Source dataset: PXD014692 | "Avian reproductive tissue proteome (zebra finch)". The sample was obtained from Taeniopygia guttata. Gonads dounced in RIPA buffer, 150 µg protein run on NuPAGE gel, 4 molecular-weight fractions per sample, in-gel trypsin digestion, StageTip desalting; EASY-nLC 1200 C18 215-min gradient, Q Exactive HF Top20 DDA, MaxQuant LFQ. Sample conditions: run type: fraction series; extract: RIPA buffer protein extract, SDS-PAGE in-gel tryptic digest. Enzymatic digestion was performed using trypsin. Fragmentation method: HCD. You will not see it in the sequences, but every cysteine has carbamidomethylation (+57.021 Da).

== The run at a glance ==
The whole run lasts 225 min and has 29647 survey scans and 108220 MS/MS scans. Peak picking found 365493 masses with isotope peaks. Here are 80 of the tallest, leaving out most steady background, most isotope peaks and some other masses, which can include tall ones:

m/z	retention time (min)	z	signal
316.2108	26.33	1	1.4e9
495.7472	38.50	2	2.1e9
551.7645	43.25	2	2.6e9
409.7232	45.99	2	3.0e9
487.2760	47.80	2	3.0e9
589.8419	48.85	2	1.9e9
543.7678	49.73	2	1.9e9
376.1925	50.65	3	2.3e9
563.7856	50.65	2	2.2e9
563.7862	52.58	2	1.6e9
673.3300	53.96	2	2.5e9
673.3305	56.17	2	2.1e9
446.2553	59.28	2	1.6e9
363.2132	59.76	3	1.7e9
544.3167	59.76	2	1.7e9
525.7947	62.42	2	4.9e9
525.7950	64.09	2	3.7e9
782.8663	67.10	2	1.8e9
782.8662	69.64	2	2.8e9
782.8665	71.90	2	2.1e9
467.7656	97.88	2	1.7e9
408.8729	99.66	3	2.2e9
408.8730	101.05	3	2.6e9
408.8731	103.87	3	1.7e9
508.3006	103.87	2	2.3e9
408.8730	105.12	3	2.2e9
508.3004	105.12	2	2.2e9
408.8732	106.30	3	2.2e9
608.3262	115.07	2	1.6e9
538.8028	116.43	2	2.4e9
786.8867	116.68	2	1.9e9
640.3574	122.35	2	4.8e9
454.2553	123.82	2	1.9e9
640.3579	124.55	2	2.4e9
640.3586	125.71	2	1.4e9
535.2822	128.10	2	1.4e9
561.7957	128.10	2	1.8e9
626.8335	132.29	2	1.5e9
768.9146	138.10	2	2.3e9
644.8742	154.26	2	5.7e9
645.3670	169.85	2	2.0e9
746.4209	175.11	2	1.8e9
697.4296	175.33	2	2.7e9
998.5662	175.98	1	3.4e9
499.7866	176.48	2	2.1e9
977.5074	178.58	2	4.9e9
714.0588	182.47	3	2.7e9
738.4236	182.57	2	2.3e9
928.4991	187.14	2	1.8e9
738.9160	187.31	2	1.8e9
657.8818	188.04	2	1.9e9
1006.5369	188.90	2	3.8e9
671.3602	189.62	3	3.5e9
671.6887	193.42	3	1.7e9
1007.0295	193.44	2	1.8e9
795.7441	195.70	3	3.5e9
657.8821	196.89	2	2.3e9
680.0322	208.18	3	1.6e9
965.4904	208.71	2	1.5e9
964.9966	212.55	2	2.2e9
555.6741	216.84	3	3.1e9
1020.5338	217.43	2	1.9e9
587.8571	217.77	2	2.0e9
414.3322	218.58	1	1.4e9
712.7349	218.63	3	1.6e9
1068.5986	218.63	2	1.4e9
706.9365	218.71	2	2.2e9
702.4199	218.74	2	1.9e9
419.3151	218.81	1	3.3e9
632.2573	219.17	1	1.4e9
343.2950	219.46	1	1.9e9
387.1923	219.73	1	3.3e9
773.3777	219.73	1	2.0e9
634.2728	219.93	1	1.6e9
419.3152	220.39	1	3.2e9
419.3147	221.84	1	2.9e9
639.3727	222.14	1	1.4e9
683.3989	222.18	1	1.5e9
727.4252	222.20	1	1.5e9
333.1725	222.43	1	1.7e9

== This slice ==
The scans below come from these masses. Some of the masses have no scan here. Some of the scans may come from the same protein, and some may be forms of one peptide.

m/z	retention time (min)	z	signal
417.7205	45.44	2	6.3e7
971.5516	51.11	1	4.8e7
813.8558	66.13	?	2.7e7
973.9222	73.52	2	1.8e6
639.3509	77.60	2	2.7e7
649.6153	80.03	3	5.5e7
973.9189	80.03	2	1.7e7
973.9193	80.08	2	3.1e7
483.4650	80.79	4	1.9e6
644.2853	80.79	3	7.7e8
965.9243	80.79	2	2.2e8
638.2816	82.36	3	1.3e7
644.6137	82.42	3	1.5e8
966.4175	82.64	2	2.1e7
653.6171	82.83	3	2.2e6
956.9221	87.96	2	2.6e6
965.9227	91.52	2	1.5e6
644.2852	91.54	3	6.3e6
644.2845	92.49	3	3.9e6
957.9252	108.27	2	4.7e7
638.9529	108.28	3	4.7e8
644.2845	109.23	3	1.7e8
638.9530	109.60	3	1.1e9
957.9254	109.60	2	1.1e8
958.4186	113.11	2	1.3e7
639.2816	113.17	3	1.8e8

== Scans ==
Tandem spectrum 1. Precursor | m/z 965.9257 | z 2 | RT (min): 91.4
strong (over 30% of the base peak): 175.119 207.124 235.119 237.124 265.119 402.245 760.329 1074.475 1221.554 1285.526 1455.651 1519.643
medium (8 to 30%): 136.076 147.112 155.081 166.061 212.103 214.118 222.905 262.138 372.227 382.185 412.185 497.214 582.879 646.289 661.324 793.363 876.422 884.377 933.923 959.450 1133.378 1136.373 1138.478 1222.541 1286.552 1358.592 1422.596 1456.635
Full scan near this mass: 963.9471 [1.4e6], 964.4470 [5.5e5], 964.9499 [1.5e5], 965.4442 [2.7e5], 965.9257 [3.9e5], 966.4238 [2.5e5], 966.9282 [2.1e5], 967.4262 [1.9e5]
Fragment assignments: 175.12 is y1; 402.25 is y3; 661.32 is y6; 876.42 is y8; 1138.48 is y10; 1285.53 is y11; 1422.60 is y12; 1519.64 is y13; 760.33 is y13(2+); 265.12 is b2; 412.19 is b3; 646.29 is b5; 793.36 is b6; 959.45 is y9-64; 1074.48 is y10-64; 1455.65 is y13-64; 237.12 is a2; 933.92 is parent-64(2+); 207.12 is int(PH-28); 235.12 is int(PH); 382.19 is int(FPH); 497.21 is int(PHFD); 136.08 is immonium Y
Likeliest peptide: TYFPHFDM[Oxidation]SQGSDQVR, very strong

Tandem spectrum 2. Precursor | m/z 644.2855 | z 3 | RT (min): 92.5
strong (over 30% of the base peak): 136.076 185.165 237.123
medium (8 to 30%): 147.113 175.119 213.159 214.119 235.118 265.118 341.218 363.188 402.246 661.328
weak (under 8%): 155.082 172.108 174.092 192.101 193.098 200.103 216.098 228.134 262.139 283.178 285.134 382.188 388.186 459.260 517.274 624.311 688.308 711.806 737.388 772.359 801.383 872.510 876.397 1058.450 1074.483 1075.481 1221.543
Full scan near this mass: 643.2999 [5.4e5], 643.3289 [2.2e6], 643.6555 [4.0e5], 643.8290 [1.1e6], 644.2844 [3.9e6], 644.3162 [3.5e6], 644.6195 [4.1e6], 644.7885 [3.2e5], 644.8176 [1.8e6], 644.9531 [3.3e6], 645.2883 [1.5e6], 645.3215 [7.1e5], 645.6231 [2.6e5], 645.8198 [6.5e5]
Same neutral mass as scan 1, in a different charge state. The peaks in common include scan 1's b2, y1, y3 and y6.
Fragment assignments: 175.12 is y1; 402.25 is y3; 517.27 is y4; 661.33 is y6; 711.81 is y12(2+); 265.12 is b2; 772.36 is y7-17; 1074.48 is y10-64; 1221.54 is y11-64; 388.19 is b6-18(2+); 237.12 is a2; 216.10 is int(SQ); 228.13 is int(QV); 235.12 is int(PH); 285.13 is int(HF); 382.19 is int(FPH); 136.08 is immonium Y; 1075.48 is y10-64 M+1
Likeliest peptide: TYFPHFDM[Oxidation]SQGSDQVR, strong

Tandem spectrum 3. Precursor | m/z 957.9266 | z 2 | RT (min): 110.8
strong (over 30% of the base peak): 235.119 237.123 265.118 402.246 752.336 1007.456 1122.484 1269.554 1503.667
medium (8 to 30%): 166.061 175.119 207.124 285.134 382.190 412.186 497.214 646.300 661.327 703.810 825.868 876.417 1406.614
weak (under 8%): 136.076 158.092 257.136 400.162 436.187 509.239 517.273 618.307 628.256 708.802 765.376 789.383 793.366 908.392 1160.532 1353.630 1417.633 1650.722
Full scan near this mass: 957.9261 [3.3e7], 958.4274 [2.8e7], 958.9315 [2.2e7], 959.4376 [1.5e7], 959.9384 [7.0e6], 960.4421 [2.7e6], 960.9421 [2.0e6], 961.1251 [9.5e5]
Against scan 2, the neutral mass is about 16.00 Da lighter. The peaks in common include that scan's b2, y1, y3, y4 and y6. Moved by the same mass, divided by the ion's charge: that scan's y12(2+) to 703.81.
Fragment assignments: 175.12 is y1; 402.25 is y3; 517.27 is y4; 661.33 is y6; 789.38 is y7; 876.42 is y8; 1007.46 is y9; 1122.48 is y10; 1269.55 is y11; 1406.61 is y12; 703.81 is y12(2+); 1503.67 is y13; 752.34 is y13(2+); 1650.72 is y14; 825.87 is y14(2+); 265.12 is b2; 412.19 is b3; 509.24 is b4; 646.30 is b5; 793.37 is b6; 908.39 is b7; 158.09 is y1-17; 237.12 is a2; 618.31 is a5; 765.38 is a6; 207.12 is int(PH-28); 235.12 is int(PH); 285.13 is int(HF); 382.19 is int(FPH); 400.16 is int(HFD); 497.21 is int(PHFD); 628.26 is int(PHFDM); 136.08 is immonium Y
Likeliest peptide: TYFPHFDMSQGSDQVR, very strong

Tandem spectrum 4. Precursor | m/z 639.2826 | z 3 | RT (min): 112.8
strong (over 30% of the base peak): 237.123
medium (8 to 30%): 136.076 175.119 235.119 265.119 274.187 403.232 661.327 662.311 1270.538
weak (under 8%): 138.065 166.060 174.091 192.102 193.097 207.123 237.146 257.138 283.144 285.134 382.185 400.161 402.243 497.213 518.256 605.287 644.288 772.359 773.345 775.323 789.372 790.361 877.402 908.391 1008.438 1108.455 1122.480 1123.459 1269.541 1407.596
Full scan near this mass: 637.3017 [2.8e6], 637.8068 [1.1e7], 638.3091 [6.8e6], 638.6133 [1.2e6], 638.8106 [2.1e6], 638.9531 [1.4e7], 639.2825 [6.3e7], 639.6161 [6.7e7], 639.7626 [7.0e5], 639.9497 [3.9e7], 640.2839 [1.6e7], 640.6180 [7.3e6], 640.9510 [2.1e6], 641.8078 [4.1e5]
Relative to scan 3, this peptide measures about 0.99 Da heavier. Recurring here: scan 3's b2, b7 and y1. Shifted by that mass: scan 3's y3 to 403.23, y4 to 518.26, y6 to 662.31, y7 to 790.36, y8 to 877.40.
Fragment assignments: 175.12 is y1; 274.19 is y2; 403.23 is y3; 518.26 is y4; 605.29 is y5; 662.31 is y6; 790.36 is y7; 877.40 is y8; 1008.44 is y9; 1123.46 is y10; 1270.54 is y11; 1407.60 is y12; 265.12 is b2; 908.39 is b7; 772.36 is y7-18; 773.35 is y7-17; 1108.46 is b9-18; 237.12 is a2; 207.12 is int(PH-28); 235.12 is int(PH); 257.14 is int(HF-28); 285.13 is int(HF); 382.19 is int(FPH); 400.16 is int(HFD); 497.21 is int(PHFD); 136.08 is immonium Y
Likeliest peptide: TYFPHFDMSQGSDQ[Deamidated]VR, very strong

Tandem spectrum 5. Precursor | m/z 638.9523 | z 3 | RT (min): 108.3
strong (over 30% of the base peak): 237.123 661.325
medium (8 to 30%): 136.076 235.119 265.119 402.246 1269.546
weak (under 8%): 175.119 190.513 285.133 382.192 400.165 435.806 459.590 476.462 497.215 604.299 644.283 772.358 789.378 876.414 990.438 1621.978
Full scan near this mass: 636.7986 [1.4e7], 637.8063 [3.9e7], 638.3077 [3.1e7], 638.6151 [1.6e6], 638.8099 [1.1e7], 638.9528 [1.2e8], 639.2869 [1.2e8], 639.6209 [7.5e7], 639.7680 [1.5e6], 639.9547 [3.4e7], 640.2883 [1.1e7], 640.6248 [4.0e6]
Same neutral mass as scan 3, at another charge, but 2 min earlier. Recurring here: scan 3's b2, y1, y3, y6, y7, y8 and y11.
Fragment assignments: 175.12 is y1; 402.25 is y3; 604.30 is y5; 661.33 is y6; 789.38 is y7; 876.41 is y8; 1269.55 is y11; 265.12 is b2; 772.36 is y7-17; 990.44 is y9-17; 237.12 is a2; 235.12 is int(PH); 285.13 is int(HF); 497.22 is int(PHFD); 136.08 is immonium Y
Likeliest peptide: TYFPHFDMSQGSDQVR, very strong

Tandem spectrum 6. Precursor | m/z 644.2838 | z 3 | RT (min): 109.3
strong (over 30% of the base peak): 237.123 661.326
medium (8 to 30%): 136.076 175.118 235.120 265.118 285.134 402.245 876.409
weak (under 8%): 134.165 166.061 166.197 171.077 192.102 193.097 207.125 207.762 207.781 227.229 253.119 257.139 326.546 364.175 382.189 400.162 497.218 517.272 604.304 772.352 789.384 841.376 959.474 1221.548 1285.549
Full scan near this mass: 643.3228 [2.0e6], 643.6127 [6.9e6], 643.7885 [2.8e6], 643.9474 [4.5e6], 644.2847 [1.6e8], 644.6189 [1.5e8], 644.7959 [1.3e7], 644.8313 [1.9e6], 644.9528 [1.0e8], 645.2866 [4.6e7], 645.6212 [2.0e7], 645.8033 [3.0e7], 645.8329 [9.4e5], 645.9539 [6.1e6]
Same precursor as scan 2, but 17 min later. Shared peaks include scan 2's b2, y1, y3, y4 and y6.
Fragment assignments: 175.12 is y1; 402.25 is y3; 517.27 is y4; 604.30 is y5; 661.33 is y6; 789.38 is y7; 876.41 is y8; 1285.55 is y11; 265.12 is b2; 772.35 is y7-17; 1221.55 is y11-64; 237.12 is a2; 207.13 is int(PH-28); 235.12 is int(PH); 257.14 is int(HF-28); 285.13 is int(HF); 382.19 is int(FPH); 400.16 is int(HFD); 136.08 is immonium Y
Likeliest peptide: TYFPHFDM[Oxidation]SQGSDQVR, very strong

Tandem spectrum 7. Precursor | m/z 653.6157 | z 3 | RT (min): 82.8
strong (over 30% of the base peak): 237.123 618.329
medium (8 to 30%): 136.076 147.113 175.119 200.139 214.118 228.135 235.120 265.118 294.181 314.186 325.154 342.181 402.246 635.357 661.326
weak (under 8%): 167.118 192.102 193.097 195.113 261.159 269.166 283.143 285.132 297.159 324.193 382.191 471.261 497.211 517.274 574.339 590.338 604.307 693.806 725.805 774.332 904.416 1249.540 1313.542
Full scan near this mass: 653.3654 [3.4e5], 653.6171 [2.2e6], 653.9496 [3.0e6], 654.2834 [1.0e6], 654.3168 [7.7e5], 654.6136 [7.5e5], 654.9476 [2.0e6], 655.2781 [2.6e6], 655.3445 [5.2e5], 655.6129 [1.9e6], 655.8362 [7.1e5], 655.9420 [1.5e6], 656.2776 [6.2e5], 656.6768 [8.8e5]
Relative to scan 1, this peptide measures about 27.99 Da heavier. The peaks in common include scan 1's b2, y1, y3 and y6. Moved by the same mass, divided by the ion's charge: scan 1's y8 to 904.42, y11 to 1313.54, y13(2+) to 774.33.
Fragment assignments: 175.12 is y1; 402.25 is y3; 517.27 is y4; 604.31 is y5; 661.33 is y6; 904.42 is y8; 1313.54 is y11; 725.81 is y12(2+); 774.33 is y13(2+); 265.12 is b2; 1249.54 is y11-64; 693.81 is y12-64(2+); 237.12 is a2; 200.14 is int(QV-28); 228.14 is int(QV); 235.12 is int(PH); 382.19 is int(FPH); 497.21 is int(PHFD); 136.08 is immonium Y
Likeliest peptide: TYFPHFDM[Oxidation]S[Formyl]QGSDQVR, strong

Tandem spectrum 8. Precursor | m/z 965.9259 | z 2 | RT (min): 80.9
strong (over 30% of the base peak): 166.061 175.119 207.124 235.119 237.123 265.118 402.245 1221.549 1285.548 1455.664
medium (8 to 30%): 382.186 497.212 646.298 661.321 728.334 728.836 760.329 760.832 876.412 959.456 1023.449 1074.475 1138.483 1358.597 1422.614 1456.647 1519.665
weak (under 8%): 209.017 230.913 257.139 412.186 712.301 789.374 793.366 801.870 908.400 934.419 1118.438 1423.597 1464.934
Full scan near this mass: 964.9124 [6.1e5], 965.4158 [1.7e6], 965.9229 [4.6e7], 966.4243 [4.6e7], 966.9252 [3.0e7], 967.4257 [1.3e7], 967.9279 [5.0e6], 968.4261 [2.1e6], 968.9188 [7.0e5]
Same precursor as scan 1, but 11 min earlier. Shared peaks include that scan's y3, y6, y8, y10, y11, y12, y13 and y13(2+).
Fragment assignments: 175.12 is y1; 402.25 is y3; 661.32 is y6; 789.37 is y7; 876.41 is y8; 1023.45 is y9; 1138.48 is y10; 1285.55 is y11; 1422.61 is y12; 1519.67 is y13; 760.33 is y13(2+); 265.12 is b2; 412.19 is b3; 646.30 is b5; 793.37 is b6; 908.40 is b7; 959.46 is y9-64; 1074.48 is y10-64; 1221.55 is y11-64; 1455.66 is y13-64; 728.33 is y13-64(2+); 237.12 is a2; 207.12 is int(PH-28); 235.12 is int(PH); 382.19 is int(FPH); 497.21 is int(PHFD); 728.84 is y13-64(2+) M+1; 760.83 is y13(2+) M+1
Likeliest peptide: TYFPHFDM[Oxidation]SQGSDQVR, very strong

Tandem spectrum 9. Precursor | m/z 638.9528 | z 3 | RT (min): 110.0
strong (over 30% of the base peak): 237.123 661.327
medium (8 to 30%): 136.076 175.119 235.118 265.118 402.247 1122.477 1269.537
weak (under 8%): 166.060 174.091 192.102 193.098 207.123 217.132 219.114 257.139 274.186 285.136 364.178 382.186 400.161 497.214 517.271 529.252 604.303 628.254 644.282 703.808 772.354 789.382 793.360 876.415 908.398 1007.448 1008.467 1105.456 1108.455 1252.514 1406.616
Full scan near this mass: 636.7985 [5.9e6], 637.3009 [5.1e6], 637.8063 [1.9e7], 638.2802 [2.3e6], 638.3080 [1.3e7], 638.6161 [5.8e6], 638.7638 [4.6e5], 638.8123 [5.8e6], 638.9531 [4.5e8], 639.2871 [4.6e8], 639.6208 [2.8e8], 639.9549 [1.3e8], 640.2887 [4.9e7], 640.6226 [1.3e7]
Same precursor as scan 5, but 2 min later. The peaks in common include scan 5's b2, y1, y3, y5, y6, y7, y8 and y11.
Fragment assignments: 175.12 is y1; 274.19 is y2; 402.25 is y3; 517.27 is y4; 604.30 is y5; 661.33 is y6; 789.38 is y7; 876.42 is y8; 1007.45 is y9; 1122.48 is y10; 1269.54 is y11; 1406.62 is y12; 703.81 is y12(2+); 265.12 is b2; 793.36 is b6; 908.40 is b7; 772.35 is y7-17; 1105.46 is y10-17; 1252.51 is y11-17; 1108.46 is b9-18; 237.12 is a2; 207.12 is int(PH-28); 235.12 is int(PH); 257.14 is int(HF-28); 285.14 is int(HF); 382.19 is int(FPH); 400.16 is int(HFD); 497.21 is int(PHFD); 529.25 is int(FPHF); 628.25 is int(PHFDM); 136.08 is immonium Y
Likeliest peptide: TYFPHFDMSQGSDQVR, very strong

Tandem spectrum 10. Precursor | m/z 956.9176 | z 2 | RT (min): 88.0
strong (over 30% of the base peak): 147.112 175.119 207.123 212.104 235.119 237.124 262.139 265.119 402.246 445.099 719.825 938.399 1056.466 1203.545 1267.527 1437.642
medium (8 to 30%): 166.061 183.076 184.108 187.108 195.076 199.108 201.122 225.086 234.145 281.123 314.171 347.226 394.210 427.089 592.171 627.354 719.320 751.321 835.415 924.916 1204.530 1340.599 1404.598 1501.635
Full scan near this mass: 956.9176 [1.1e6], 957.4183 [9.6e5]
Fragment assignments: 175.12 is y1; 402.25 is y3; 1267.53 is y11; 1404.60 is y12; 1501.64 is y13; 751.32 is y13(2+); 265.12 is b2; 1056.47 is y10-64; 1203.55 is y11-64; 1340.60 is y12-64; 1437.64 is y13-64; 237.12 is a2; 924.92 is parent-64(2+)
Likeliest peptide: TYFPHFDM[Oxidation]SQGSD[Dehydrated]QVR, very weak; alternatively TYFPHFD[Dehydrated]M[Oxidation]SQGSDQVR, very weak
The site of the modification is ambiguous.

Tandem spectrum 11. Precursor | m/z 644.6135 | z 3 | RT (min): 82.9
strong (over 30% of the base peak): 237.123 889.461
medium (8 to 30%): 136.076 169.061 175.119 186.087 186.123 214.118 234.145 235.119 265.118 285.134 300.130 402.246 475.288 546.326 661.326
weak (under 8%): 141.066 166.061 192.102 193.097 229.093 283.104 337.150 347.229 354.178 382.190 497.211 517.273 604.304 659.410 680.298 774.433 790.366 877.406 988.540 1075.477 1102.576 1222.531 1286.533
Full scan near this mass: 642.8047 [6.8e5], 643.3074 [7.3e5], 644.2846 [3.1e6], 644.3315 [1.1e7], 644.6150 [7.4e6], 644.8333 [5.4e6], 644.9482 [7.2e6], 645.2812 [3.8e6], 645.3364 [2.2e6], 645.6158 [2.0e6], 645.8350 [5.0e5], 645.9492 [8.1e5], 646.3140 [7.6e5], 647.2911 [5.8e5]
Compared with scan 8, this peptide measures about 0.98 Da heavier. Shared peaks include scan 8's b2, y1, y3 and y6. Moved by the same mass: that scan's y7 to 790.37, y8 to 877.41, y11 to 1286.53.
Fragment assignments: 175.12 is y1; 402.25 is y3; 517.27 is y4; 604.30 is y5; 661.33 is y6; 790.37 is y7; 877.41 is y8; 1286.53 is y11; 265.12 is b2; 1222.53 is y11-64; 237.12 is a2; 235.12 is int(PH); 285.13 is int(HF); 382.19 is int(FPH); 497.21 is int(PHFD); 136.08 is immonium Y
Likeliest peptide: TYFPHFDM[Oxidation]SQ[Deamidated]GSDQVR, very strong

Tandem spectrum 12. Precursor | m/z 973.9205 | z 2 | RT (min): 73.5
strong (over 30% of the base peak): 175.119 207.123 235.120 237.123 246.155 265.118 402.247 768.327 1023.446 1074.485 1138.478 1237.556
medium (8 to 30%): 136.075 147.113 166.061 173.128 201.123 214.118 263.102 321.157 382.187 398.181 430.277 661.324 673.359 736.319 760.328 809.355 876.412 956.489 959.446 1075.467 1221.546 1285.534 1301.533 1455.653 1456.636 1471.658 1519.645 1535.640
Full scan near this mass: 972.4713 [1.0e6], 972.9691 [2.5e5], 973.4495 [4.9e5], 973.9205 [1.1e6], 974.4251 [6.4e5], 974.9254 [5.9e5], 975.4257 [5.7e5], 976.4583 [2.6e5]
Fragment assignments: 175.12 is y1; 402.25 is y3; 661.32 is y6; 876.41 is y8; 1301.53 is y11; 1535.64 is y13; 768.33 is y13(2+); 265.12 is b2; 237.12 is a2; 382.19 is int(FPH); 136.08 is immonium Y
Likeliest peptide: TYFPHFDM[Dioxidation]SQGSDQVR, weak

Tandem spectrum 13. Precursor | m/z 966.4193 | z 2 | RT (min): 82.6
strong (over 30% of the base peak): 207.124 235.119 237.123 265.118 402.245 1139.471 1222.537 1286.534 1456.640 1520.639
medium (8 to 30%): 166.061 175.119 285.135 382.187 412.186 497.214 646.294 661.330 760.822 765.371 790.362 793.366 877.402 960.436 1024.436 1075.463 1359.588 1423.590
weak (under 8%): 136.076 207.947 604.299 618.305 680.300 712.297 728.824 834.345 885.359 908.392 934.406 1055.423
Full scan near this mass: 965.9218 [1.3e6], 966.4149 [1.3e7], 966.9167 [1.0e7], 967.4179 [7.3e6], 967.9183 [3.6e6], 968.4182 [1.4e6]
Same neutral mass as scan 11, at another charge and at about the same time. The peaks in common include that scan's b2, y1, y3, y5, y6, y7, y8 and y11.
Fragment assignments: 175.12 is y1; 402.25 is y3; 604.30 is y5; 661.33 is y6; 790.36 is y7; 877.40 is y8; 1024.44 is y9; 1139.47 is y10; 1286.53 is y11; 1423.59 is y12; 712.30 is y12(2+); 1520.64 is y13; 760.82 is y13(2+); 834.35 is y14(2+); 265.12 is b2; 412.19 is b3; 646.29 is b5; 793.37 is b6; 908.39 is b7; 1055.42 is b8; 960.44 is y9-64; 1075.46 is y10-64; 1222.54 is y11-64; 1359.59 is y12-64; 680.30 is y12-64(2+); 1456.64 is y13-64; 728.82 is y13-64(2+); 237.12 is a2; 618.31 is a5; 765.37 is a6; 207.12 is int(PH-28); 235.12 is int(PH); 285.14 is int(HF); 382.19 is int(FPH); 497.21 is int(PHFD); 136.08 is immonium Y
Likeliest peptide: TYFPHFDM[Oxidation]SQ[Deamidated]GSDQVR, very strong

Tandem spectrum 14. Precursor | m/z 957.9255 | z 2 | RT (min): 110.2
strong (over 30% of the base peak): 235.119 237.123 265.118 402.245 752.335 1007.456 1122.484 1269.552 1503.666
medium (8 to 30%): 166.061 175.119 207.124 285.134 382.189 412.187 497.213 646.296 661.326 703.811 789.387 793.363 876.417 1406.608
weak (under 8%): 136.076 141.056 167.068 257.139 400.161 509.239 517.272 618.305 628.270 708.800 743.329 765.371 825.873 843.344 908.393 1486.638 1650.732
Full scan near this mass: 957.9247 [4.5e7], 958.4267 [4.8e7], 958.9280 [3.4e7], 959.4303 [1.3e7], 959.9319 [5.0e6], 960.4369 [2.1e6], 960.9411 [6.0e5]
The same neutral mass as scan 9, at another charge and at about the same time. Shared peaks include that scan's y6, y7, y8, y9, y10, y11, y12 and y12(2+).
Fragment assignments: 175.12 is y1; 402.25 is y3; 517.27 is y4; 661.33 is y6; 789.39 is y7; 876.42 is y8; 1007.46 is y9; 1122.48 is y10; 1269.55 is y11; 1406.61 is y12; 703.81 is y12(2+); 1503.67 is y13; 752.34 is y13(2+); 1650.73 is y14; 825.87 is y14(2+); 265.12 is b2; 412.19 is b3; 509.24 is b4; 646.30 is b5; 793.36 is b6; 908.39 is b7; 1486.64 is y13-17; 743.33 is y13-18(2+); 237.12 is a2; 618.31 is a5; 765.37 is a6; 207.12 is int(PH-28); 235.12 is int(PH); 257.14 is int(HF-28); 285.13 is int(HF); 382.19 is int(FPH); 400.16 is int(HFD); 497.21 is int(PHFD); 136.08 is immonium Y
Likeliest peptide: TYFPHFDMSQGSDQVR, very strong

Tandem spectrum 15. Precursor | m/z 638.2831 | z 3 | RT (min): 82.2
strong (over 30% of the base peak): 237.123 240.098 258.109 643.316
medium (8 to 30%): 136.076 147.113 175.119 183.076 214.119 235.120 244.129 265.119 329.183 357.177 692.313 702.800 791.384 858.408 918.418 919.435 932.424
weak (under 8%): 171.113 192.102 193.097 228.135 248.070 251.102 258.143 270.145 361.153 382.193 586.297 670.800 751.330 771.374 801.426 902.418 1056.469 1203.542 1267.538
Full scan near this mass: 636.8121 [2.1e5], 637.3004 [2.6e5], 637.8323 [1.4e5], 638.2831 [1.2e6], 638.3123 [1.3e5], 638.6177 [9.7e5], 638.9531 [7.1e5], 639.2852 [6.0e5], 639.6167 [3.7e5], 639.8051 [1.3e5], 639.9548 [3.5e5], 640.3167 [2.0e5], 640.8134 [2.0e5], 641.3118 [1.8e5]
Relative to scan 6, this peptide measures about 18.00 Da lighter. The peaks in common include scan 6's b2 and y1. Shifted by that mass: scan 6's y5 to 586.30, y6 to 643.32, y7 to 771.37, y8 to 858.41, y11 to 1267.54.
Fragment assignments: 175.12 is y1; 586.30 is y5; 643.32 is y6; 771.37 is y7; 858.41 is y8; 1267.54 is y11; 702.80 is y12(2+); 751.33 is y13(2+); 265.12 is b2; 1056.47 is y10-64; 1203.54 is y11-64; 670.80 is y12-64(2+); 237.12 is a2; 228.14 is int(QV); 235.12 is int(PH); 136.08 is immonium Y
Likeliest peptide: TYFPHFDM[Oxidation]SQGSD[Dehydrated]QVR, moderate; alternatively TYFPHFDM[Oxidation]SQGS[Dehydrated]DQVR, very weak
The site of the modification is ambiguous.

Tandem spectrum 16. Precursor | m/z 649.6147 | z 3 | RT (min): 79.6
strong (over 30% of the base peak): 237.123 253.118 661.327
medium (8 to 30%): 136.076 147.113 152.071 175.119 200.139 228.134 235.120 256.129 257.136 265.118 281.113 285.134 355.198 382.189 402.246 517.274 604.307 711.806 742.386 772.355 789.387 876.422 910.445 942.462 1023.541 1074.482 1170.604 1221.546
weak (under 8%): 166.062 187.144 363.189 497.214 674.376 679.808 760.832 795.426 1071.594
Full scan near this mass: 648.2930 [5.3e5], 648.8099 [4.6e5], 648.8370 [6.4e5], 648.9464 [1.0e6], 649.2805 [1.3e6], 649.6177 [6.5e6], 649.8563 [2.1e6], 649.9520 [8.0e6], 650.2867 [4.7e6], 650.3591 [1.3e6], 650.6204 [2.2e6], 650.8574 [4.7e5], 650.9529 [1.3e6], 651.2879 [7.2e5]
Against scan 3, the neutral mass is about 31.98 Da heavier. Recurring here: that scan's b2, y1, y3, y4, y6, y7 and y8.
Fragment assignments: 175.12 is y1; 402.25 is y3; 517.27 is y4; 604.31 is y5; 661.33 is y6; 789.39 is y7; 876.42 is y8; 265.12 is b2; 772.36 is y7-17; 237.12 is a2; 200.14 is int(QV-28); 228.13 is int(QV); 235.12 is int(PH); 285.13 is int(HF); 382.19 is int(FPH); 497.21 is int(PHFD); 136.08 is immonium Y
Likeliest peptide: TYFPHFDM[Dioxidation]SQGSDQVR, strong

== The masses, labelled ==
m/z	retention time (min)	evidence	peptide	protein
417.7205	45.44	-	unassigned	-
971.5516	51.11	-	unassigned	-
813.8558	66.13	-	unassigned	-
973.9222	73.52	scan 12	TYFPHFDM[Dioxidation]SQGSDQVR (only a guess)	HBAD (or a close relative), if the peptide is right
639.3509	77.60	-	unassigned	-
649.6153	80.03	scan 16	TYFPHFDM[Dioxidation]SQGSDQVR	HBAD (or a close relative)
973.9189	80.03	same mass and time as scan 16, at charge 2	TYFPHFDM[Dioxidation]SQGSDQVR	HBAD (or a close relative)
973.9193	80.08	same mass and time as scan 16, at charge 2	TYFPHFDM[Dioxidation]SQGSDQVR	HBAD (or a close relative)
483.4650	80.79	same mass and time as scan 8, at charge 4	TYFPHFDM[Oxidation]SQGSDQVR	HBAD (or a close relative)
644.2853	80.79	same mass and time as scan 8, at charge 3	TYFPHFDM[Oxidation]SQGSDQVR	HBAD (or a close relative)
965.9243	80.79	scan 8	TYFPHFDM[Oxidation]SQGSDQVR	HBAD (or a close relative)
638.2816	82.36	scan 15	TYFPHFDM[Oxidation]SQGSD[Dehydrated]QVR (site uncertain)	HBAD (or a close relative)
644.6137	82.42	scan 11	TYFPHFDM[Oxidation]SQ[Deamidated]GSDQVR	HBAD (or a close relative)
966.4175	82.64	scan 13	TYFPHFDM[Oxidation]SQ[Deamidated]GSDQVR	HBAD (or a close relative)
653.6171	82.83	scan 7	TYFPHFDM[Oxidation]S[Formyl]QGSDQVR	HBAD (or a close relative)
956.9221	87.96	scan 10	TYFPHFDM[Oxidation]SQGSD[Dehydrated]QVR (only a guess)	HBAD (or a close relative), if the peptide is right
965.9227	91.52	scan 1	TYFPHFDM[Oxidation]SQGSDQVR	HBAD (or a close relative)
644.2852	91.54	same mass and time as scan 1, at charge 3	TYFPHFDM[Oxidation]SQGSDQVR	HBAD (or a close relative)
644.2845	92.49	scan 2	TYFPHFDM[Oxidation]SQGSDQVR	HBAD (or a close relative)
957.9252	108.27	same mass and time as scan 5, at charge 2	TYFPHFDMSQGSDQVR	HBAD (or a close relative)
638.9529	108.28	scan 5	TYFPHFDMSQGSDQVR	HBAD (or a close relative)
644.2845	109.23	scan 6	TYFPHFDM[Oxidation]SQGSDQVR	HBAD (or a close relative)
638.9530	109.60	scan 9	TYFPHFDMSQGSDQVR	HBAD (or a close relative)
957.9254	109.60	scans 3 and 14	TYFPHFDMSQGSDQVR	HBAD (or a close relative)
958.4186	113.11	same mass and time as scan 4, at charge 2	TYFPHFDMSQGSDQ[Deamidated]VR	HBAD (or a close relative)
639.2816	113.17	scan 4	TYFPHFDMSQGSDQ[Deamidated]VR	HBAD (or a close relative)